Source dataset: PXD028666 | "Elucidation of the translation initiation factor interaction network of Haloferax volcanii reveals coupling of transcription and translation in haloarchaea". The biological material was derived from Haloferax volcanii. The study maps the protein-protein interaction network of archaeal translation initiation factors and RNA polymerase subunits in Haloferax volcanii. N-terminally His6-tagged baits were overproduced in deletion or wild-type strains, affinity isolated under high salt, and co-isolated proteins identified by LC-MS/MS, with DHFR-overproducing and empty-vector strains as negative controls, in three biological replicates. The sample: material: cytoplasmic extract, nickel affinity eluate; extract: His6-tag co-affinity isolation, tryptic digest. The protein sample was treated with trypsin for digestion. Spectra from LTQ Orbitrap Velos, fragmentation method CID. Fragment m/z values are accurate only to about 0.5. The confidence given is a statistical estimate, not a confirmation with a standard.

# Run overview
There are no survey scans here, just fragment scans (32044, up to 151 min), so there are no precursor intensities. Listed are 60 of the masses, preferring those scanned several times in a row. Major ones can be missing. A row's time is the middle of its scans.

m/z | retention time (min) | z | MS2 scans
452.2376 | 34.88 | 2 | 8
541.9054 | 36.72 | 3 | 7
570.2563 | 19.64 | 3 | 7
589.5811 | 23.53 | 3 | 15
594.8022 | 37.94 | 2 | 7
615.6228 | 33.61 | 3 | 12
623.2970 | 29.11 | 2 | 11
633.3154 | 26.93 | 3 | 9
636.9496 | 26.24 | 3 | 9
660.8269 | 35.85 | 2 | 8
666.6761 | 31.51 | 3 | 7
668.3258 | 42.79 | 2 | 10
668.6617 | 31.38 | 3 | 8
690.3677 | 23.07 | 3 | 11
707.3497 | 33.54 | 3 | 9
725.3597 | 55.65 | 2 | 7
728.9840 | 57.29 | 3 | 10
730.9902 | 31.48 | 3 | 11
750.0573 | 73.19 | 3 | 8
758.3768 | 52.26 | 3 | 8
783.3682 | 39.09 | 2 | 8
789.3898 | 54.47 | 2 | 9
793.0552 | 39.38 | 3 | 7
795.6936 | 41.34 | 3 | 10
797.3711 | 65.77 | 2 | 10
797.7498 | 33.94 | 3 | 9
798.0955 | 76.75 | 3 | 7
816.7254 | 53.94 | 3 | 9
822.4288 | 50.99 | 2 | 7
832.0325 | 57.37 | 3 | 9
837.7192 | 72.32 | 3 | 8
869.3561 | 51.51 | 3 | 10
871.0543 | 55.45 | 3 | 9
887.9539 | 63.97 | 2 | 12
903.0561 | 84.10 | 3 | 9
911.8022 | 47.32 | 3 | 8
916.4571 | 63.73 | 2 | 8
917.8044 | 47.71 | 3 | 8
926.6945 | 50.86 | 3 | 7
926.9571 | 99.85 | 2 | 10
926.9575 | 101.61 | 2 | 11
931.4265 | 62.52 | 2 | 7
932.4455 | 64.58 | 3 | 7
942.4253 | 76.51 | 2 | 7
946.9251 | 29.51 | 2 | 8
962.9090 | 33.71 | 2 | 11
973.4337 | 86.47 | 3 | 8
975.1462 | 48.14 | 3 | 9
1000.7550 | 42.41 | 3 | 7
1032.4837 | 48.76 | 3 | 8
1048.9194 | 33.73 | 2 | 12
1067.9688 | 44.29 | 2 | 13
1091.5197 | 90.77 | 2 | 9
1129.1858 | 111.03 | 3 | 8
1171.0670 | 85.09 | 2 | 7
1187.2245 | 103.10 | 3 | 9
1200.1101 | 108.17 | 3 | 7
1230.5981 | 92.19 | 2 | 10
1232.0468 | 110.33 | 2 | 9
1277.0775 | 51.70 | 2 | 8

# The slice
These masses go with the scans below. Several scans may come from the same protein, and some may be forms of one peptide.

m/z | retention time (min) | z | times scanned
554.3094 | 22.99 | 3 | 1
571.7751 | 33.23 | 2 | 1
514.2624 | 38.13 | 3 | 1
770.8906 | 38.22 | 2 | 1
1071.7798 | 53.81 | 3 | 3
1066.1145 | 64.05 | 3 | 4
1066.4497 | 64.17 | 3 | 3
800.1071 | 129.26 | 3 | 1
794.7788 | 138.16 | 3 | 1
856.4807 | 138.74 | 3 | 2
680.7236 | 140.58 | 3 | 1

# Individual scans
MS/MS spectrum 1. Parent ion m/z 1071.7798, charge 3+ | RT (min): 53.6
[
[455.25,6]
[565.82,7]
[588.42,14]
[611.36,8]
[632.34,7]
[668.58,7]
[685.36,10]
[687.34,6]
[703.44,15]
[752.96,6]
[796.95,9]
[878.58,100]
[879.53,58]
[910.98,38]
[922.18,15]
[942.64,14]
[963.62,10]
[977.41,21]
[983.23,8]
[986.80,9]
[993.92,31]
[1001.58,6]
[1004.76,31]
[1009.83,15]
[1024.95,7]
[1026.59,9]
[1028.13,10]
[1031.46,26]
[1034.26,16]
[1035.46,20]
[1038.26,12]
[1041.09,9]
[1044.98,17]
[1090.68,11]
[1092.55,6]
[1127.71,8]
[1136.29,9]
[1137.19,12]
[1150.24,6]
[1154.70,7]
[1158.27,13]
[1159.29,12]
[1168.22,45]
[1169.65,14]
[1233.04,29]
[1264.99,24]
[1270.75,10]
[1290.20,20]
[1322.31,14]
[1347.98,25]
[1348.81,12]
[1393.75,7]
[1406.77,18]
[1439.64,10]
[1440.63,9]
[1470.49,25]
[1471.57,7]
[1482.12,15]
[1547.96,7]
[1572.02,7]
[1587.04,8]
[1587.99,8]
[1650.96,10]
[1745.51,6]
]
ID: SDHDDDGYEM[+15.9949]PDREEFQ[+0.9840]HDPLGHAEVR, low, 55%; alternatively SDHDDDGYEMP[+15.9949]DREEFQ[+0.9840]HDPLGHAEVR, very low, 30%; alternatively SDHDDDGYEM[+15.9949]PDREEFQHDPLGHAEVR via the M+1 peak, very low, 10%
From: Deoxyhypusine synthase (JK351_15705, A0A8T5CR17)
Labelled peaks (best match):
878.58: y8
879.53: y8 13C
1168.22: b19^2
910.98: y15^2
993.92: y9
1004.76: y25^3
1470.49: b25^2
1406.77: y12
1034.26: b9
1090.68: y18^2
685.36: b6
611.36: y5
565.82: y10^2
668.58: y6
1393.75: b12
455.25: b4

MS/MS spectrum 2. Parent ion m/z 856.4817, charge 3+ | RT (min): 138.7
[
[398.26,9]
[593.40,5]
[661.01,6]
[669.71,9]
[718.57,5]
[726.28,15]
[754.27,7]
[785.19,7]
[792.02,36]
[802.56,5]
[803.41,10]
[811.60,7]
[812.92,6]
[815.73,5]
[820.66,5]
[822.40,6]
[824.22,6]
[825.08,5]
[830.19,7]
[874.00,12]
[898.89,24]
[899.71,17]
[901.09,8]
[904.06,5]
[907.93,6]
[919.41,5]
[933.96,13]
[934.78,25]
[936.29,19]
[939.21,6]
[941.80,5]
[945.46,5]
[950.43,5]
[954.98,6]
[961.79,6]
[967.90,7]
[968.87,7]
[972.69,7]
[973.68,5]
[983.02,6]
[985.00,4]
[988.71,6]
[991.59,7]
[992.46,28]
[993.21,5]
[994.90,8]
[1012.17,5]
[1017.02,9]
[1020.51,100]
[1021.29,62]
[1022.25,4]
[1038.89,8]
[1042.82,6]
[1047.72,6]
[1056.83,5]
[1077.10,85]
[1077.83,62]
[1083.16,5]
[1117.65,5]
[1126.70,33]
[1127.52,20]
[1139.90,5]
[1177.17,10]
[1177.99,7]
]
ID: NTTVLGDATIMLPLLVAAARERIE, high, 90%
From: Deoxyhypusine synthase (JK351_15705, A0A8T5CR17)
Labelled peaks:
1020.51: y19^2
1077.10: y20^2
898.89: y16^2
726.28: y13^2
933.96: y17^2 or b19^2
1177.17: y22^2
669.71: y12^2
398.26: b4-H2O
991.59: y18^2
1117.65: b11

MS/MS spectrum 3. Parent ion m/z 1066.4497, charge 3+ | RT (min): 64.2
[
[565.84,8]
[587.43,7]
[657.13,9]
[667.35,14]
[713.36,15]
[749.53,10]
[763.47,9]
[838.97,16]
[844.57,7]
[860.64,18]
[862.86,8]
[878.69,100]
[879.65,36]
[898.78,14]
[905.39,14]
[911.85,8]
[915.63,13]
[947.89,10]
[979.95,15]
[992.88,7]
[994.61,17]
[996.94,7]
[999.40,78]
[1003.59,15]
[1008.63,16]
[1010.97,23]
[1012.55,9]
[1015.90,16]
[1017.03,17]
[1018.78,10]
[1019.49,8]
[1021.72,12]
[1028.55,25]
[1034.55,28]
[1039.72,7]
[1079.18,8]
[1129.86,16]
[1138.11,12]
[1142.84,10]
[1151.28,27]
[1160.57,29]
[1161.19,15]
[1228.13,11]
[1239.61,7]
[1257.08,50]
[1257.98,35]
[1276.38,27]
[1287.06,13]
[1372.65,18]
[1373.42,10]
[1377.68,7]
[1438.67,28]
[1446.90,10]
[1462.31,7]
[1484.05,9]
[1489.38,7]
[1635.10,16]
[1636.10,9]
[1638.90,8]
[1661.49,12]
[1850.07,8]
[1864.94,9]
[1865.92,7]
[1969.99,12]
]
ID: SDHDDDGYEMPDREEFQ[+0.9840]HDPLGHAEVR, low, 45%; alternatively SDHDDDGYEMPDREEFQHDPLGHAEVR via the M+1 peak, very low, 30%
From: Deoxyhypusine synthase (JK351_15705, A0A8T5CR17), if the peptide is right
Labelled peaks (best match):
878.69: y8
999.40: y25^3
1257.08: y21^2
879.65: y8 13C
1160.57: b19^2
1034.55: b17^2
1017.03: y17^2
905.39: b8
1138.11: y19-H2O^2
657.13: a6
763.47: y7-H2O
565.84: y10^2
1377.68: b12
1489.38: y25-H2O^2

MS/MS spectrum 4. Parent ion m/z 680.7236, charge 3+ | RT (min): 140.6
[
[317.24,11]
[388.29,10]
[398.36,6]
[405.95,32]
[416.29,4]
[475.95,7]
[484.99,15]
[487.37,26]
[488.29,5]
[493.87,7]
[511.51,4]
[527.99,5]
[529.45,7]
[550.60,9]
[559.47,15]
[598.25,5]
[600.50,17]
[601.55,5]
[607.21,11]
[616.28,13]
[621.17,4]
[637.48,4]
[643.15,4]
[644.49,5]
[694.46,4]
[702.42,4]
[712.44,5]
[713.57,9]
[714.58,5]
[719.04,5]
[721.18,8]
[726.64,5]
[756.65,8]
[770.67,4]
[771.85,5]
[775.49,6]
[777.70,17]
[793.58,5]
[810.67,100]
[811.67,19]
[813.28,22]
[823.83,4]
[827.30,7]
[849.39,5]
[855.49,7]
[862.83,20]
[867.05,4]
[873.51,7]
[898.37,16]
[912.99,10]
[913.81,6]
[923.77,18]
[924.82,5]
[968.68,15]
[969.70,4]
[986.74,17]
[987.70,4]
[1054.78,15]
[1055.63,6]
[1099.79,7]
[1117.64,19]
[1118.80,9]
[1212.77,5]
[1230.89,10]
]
Against scan 2, the neutral mass is about 527.27 Da lighter. Recurring here: scan 2's b11. Shifted by that mass, divided by the ion's charge: that scan's y12^2 to 405.95 (y8^2 here), y19^2 to 756.65 (y15^2 here), y20^2 to 813.28 (y16^2 here).
ID: NTTVLGDATIMLPLLVAAAR, very high, 99%
From: Deoxyhypusine synthase (JK351_15705, A0A8T5CR17)
Labelled peaks:
810.67: y8
405.95: y8^2
487.37: y5
813.28: y16^2
862.83: y17^2 or b17^2
811.67: y8 13C
1117.64: b11
923.77: y9
777.70: b15^2
600.50: y6
986.74: b10
898.37: b18^2
1054.78: y10
484.99: b10-H2O^2
559.47: b11^2
616.28: b12^2
607.21: b12-H2O^2
317.24: b3 or y3
912.99: y18^2
388.29: y4
1230.89: b12
550.60: b11-H2O^2
1118.80: b11 13C
713.57: y7
756.65: y15^2
721.18: b14^2
873.51: b9
529.45: b5
855.49: b9-H2O
493.87: b10^2
398.36: b4-H2O
1055.63: y10 13C
793.58: y8-NH3
714.58: y7 13C
601.55: y6 13C
719.04: y14-H2O^2
924.82: y9 13C
527.99: y10^2
488.29: y5 13C
1212.77: b12-H2O
416.29: b4
987.70: b10 13C

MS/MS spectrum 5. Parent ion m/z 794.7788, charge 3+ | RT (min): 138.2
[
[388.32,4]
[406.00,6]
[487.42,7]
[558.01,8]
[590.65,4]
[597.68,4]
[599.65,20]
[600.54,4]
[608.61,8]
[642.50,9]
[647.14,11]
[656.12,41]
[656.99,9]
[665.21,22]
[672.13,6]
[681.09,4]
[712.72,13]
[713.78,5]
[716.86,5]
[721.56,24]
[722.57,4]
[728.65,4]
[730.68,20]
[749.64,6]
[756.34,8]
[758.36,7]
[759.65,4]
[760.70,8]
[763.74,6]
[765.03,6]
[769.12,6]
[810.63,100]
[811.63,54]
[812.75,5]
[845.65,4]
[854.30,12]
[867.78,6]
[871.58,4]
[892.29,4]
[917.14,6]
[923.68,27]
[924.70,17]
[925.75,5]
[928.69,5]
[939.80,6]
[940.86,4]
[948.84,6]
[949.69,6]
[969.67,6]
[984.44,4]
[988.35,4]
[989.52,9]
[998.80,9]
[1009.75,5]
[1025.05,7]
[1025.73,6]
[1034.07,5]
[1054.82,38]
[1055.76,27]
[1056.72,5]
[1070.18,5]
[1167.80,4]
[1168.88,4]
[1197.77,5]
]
Relative to scan 4, the neutral mass is about 342.17 Da heavier. Shared peaks include scan 4's y4, y5, y8, y9 and y10. Moved by the same mass, divided by the ion's charge: scan 4's b4 to 758.36 (b7 here), b5 to 871.58 (b8 here), b10^2 to 665.21 (b13^2 here), b11^2 to 730.68 (b14^2 here), b14^2 to 892.29 (b17^2 here).
ID: DARNTTVLGDATIMLPLLVAAAR, very high, 99%
From: Deoxyhypusine synthase (JK351_15705, A0A8T5CR17)
Labelled peaks:
810.63: y8
811.63: y8 13C
656.12: b13-H2O^2
1054.82: y10
1055.76: y10 13C
923.68: y9
721.56: b14-H2O^2
665.21: b13^2
730.68: b14^2
599.65: b12-H2O^2
924.70: y9 13C
642.50: b6-NH3
989.52: b19-H2O^2 or b19-NH3^2
608.61: b12^2
558.01: b11^2
758.36: b7
487.42: y5
948.84: b18^2
928.69: b9
892.29: b17^2
1167.80: y11
871.58: b8
388.32: y4

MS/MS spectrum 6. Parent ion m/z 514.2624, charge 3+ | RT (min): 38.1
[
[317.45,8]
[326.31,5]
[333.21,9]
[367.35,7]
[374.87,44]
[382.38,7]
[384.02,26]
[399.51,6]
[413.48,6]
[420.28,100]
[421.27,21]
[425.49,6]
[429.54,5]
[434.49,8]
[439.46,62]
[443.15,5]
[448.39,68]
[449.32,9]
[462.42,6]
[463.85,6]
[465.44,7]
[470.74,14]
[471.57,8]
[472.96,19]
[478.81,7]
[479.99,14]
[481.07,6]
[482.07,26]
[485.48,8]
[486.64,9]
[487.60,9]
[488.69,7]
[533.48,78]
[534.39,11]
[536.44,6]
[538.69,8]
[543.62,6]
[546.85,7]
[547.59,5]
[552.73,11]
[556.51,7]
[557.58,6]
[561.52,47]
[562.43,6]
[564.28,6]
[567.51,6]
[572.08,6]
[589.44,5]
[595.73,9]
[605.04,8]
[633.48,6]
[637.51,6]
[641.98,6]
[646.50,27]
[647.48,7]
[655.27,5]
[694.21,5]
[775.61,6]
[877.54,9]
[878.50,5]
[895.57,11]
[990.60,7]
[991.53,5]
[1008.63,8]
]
ID: ELRHDDELLSTGR, very high, 99%
From: FAD synthase (ribL, D4GVJ2)
Labelled peaks:
420.28: y4
533.48: y5
448.39: b7^2
439.46: b7-H2O^2
561.52: b9^2
374.87: b9^3 or b6-H2O^2
646.50: y6
384.02: b6^2
421.27: y4 13C
534.39: y5 13C
895.57: b7
877.54: b7-H2O
333.21: y3
1008.63: b8
605.04: b10^2
647.48: y6 13C
572.08: y10^2
775.61: y7
536.44: b4
633.48: b5-H2O
399.51: b3

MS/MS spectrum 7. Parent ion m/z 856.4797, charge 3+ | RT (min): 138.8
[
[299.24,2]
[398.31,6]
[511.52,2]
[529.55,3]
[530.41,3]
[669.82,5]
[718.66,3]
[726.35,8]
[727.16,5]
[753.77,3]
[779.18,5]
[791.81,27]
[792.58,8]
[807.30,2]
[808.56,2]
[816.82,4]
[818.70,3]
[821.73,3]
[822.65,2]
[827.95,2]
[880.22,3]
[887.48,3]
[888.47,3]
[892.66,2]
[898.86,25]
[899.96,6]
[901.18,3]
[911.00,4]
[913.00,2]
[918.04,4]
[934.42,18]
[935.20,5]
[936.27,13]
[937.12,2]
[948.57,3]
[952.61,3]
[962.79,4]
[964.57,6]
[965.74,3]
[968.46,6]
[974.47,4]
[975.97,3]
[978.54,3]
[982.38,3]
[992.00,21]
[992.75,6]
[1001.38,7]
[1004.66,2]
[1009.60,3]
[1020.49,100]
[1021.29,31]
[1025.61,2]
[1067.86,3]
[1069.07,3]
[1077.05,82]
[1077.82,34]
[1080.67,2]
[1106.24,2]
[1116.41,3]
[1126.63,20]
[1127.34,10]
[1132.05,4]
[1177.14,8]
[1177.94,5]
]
Same precursor as scan 2 and at about the same time. Recurring here: scan 2's y16^2, y18^2, y19^2, y20^2 and y22^2.
ID: NTTVLGDATIMLPLLVAAARERIE, high, 90%
From: Deoxyhypusine synthase (JK351_15705, A0A8T5CR17)
Labelled peaks:
1020.49: y19^2
1077.05: y20^2
791.81: y14^2
898.86: y16^2
992.00: y18^2
1126.63: y21^2
934.42: y17^2
1177.14: y22^2
968.46: b10-H2O

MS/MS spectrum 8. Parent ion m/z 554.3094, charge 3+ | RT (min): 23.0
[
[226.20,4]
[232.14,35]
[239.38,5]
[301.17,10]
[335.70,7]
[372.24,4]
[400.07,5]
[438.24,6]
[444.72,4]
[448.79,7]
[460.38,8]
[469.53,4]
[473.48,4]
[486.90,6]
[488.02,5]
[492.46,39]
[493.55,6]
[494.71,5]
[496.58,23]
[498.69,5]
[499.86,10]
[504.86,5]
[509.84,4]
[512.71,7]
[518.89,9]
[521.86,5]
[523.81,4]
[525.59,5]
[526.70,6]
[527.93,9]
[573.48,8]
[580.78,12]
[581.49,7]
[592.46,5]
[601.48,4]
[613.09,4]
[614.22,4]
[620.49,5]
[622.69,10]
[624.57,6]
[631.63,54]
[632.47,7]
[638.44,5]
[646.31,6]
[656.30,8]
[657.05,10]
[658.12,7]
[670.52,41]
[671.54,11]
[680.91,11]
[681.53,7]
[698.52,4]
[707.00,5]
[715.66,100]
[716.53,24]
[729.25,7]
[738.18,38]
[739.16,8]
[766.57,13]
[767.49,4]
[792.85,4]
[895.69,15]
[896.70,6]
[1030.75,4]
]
ID: GENVTHKPKPILDGR, very high, 99%
From: FAD synthase (ribL, D4GVJ2)
Labelled peaks:
715.66: b13^2
631.63: y11^2
670.52: y6
492.46: y13^3
738.18: y13^2
232.14: y2
496.58: b9^2
895.69: y8
766.57: b7
580.78: y10^2
671.54: y6 13C
680.91: y12^2
301.17: b3
622.69: y11-H2O^2
573.48: y5
460.38: y4
896.70: y8 13C
638.44: b6
620.49: b6-H2O
767.49: b7 13C
601.48: b11^2

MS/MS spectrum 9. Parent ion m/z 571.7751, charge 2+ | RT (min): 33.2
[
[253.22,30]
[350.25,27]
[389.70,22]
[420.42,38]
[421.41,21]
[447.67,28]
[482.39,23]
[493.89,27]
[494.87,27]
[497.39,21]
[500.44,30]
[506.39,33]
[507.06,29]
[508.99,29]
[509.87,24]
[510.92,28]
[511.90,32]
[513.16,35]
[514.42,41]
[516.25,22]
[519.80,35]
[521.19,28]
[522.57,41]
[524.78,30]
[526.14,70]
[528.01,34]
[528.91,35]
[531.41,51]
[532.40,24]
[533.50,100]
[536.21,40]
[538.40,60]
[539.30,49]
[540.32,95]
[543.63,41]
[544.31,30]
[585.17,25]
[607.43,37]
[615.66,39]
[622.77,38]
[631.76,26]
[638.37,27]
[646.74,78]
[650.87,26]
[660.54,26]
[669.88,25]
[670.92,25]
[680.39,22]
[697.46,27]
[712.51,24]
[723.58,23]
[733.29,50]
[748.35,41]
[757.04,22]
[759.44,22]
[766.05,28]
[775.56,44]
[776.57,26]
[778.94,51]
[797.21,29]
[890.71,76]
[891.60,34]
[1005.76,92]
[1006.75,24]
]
Relative to scan 6, this peptide measures about 398.23 Da lighter. Shared peaks include scan 6's y4, y5, y6 and y7. Moved by the same mass: scan 6's b7 to 497.39 (b4 here).
ID: HDDELLSTGR, very high, 99%
From: FAD synthase (ribL, D4GVJ2)
Labelled peaks:
533.50: y5
1005.76: y9
646.74: y6
890.71: y8
775.56: y7
420.42: y4
891.60: y8 13C
253.22: b2
350.25: b3-H2O
776.57: y7 13C
1006.75: y9 13C
723.58: b6
497.39: b4

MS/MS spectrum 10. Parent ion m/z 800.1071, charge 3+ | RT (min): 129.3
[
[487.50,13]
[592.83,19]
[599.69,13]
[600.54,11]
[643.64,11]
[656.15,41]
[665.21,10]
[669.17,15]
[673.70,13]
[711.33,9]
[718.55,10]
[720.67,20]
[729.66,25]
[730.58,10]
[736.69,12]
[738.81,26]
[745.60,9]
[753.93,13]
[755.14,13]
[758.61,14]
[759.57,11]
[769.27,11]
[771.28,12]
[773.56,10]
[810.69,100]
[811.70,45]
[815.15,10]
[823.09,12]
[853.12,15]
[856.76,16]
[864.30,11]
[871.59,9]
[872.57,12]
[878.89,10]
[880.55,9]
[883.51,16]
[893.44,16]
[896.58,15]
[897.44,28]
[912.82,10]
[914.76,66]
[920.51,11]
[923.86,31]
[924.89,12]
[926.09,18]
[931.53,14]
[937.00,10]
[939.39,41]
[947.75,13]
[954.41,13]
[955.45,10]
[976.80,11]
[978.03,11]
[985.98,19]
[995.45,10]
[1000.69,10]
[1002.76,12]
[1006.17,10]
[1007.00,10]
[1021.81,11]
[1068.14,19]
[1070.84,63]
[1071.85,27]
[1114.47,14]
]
Against scan 5, the neutral mass is about 15.98 Da heavier. Recurring here: scan 5's b7, b8, b13^2, y5, y8 and y9. Shifted by that mass, divided by the ion's charge: scan 5's b14^2 to 738.81, y10 to 1070.84.
ID: DARNTTVLGDATIM[+15.9949]LPLLVAAAR, high, 90%
From: Deoxyhypusine synthase (JK351_15705, A0A8T5CR17)
Labelled peaks:
810.69: y8
1070.84: y10
811.70: y8 13C
656.15: b13-H2O^2
923.86: y9
1071.85: y10 13C
738.81: b14^2
592.83: y11^2
758.61: b7
487.50: y5
924.89: y9 13C
1006.17: b19^2
665.21: b13^2
871.59: b8

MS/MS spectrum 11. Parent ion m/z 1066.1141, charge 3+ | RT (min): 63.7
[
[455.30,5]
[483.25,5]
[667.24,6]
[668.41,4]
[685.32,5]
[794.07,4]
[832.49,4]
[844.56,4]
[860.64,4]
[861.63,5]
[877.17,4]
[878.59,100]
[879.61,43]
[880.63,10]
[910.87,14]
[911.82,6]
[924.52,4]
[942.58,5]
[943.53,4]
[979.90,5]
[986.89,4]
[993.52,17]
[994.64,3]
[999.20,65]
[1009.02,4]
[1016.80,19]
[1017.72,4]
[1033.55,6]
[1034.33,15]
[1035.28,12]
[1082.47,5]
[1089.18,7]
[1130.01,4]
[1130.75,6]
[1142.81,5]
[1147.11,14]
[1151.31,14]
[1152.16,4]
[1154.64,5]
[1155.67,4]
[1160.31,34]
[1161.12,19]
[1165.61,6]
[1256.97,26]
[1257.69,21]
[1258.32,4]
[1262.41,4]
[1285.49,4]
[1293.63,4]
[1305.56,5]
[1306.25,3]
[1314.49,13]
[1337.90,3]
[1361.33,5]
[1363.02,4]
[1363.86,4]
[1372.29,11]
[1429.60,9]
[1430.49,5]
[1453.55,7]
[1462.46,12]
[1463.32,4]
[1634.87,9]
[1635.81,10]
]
ID: SDHDDDGYEMPDREEFQHDPLGHAEVR, very high, 99%
From: Deoxyhypusine synthase (JK351_15705, A0A8T5CR17)
Labelled peaks:
878.59: y8
999.20: y25^3
879.61: y8 13C
1160.31: b19^2
1256.97: y21^2
1016.80: y17^2
993.52: y9
1034.33: b9
1151.31: b19-H2O^2 or b19-NH3^2
910.87: y15^2
1314.49: y22^2
1462.46: b25^2
1035.28: b9 13C
1429.60: y24^2
667.24: b6-H2O
1130.75: y10
685.32: b6
455.30: b4
1262.41: b11
1293.63: b22^2
994.64: y9 13C

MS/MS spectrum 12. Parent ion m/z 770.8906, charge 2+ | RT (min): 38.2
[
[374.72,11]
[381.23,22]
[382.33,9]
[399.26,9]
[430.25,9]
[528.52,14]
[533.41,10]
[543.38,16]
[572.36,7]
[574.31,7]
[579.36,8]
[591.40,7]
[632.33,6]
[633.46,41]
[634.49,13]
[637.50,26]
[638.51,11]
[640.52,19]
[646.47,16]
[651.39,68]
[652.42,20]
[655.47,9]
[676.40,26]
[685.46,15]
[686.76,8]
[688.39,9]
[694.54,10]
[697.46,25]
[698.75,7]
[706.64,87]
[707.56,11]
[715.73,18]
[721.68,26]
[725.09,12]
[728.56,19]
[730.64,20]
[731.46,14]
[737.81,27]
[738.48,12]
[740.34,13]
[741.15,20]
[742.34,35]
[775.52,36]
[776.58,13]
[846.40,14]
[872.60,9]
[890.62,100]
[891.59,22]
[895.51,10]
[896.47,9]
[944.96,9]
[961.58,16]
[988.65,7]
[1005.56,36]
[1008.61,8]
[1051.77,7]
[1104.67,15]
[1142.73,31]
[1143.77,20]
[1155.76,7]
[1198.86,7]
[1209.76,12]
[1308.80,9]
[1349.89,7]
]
The same neutral mass as scan 6, at another charge and at about the same time. Recurring here: that scan's b3, b7, b8, y5, y6 and y7.
ID: ELRHDDELLSTGR, very high, 99%
From: FAD synthase (ribL, D4GVJ2)
Labelled peaks:
890.62: y8
706.64: y12^2
651.39: b5
633.46: b5-H2O
1005.56: y9
775.52: y7
1142.73: y10
381.23: b3-H2O
891.59: y8 13C
1143.77: y10 13C
652.42: b5 13C
646.47: y6
1104.67: b9-NH3
634.49: b5-H2O 13C
776.58: y7 13C
533.41: y5
895.51: b7
399.26: b3
1008.61: b8
988.65: y9-NH3
1349.89: b12-NH3

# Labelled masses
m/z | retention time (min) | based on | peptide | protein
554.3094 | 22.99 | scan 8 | GENVTHKPKPILDGR | ribL
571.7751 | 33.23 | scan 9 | HDDELLSTGR | ribL
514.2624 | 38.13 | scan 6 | ELRHDDELLSTGR | ribL
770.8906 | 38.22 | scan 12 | ELRHDDELLSTGR | ribL
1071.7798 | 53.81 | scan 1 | SDHDDDGYEM[+15.9949]PDREEFQ[+0.9840]HDPLGHAEVR (modification uncertain) | Deoxyhypusine synthase (A0A8T5CR17)
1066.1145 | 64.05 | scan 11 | SDHDDDGYEMPDREEFQHDPLGHAEVR | Deoxyhypusine synthase (A0A8T5CR17)
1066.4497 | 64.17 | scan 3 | SDHDDDGYEMPDREEFQ[+0.9840]HDPLGHAEVR (only a guess) | Deoxyhypusine synthase (A0A8T5CR17), if the peptide is right
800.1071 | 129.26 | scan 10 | DARNTTVLGDATIM[+15.9949]LPLLVAAAR | Deoxyhypusine synthase (A0A8T5CR17)
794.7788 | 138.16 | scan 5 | DARNTTVLGDATIMLPLLVAAAR | Deoxyhypusine synthase (A0A8T5CR17)
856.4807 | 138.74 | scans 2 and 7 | NTTVLGDATIMLPLLVAAARERIE | Deoxyhypusine synthase (A0A8T5CR17)
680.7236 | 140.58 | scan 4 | NTTVLGDATIMLPLLVAAAR | Deoxyhypusine synthase (A0A8T5CR17)

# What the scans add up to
- Scans 1, 2, 4, 5, 7, 10 and 11: 4 peptides of Deoxyhypusine synthase (JK351_15705, A0A8T5CR17). These scans cover residues 2-28 and 333-359 of its 359 residues. Scan 3 may belong here too.
- Scans 6, 8, 9 and 12: 3 peptides of FAD synthase (ribL, D4GVJ2). These scans cover residues 38-52 and 120-132 of its 142 residues.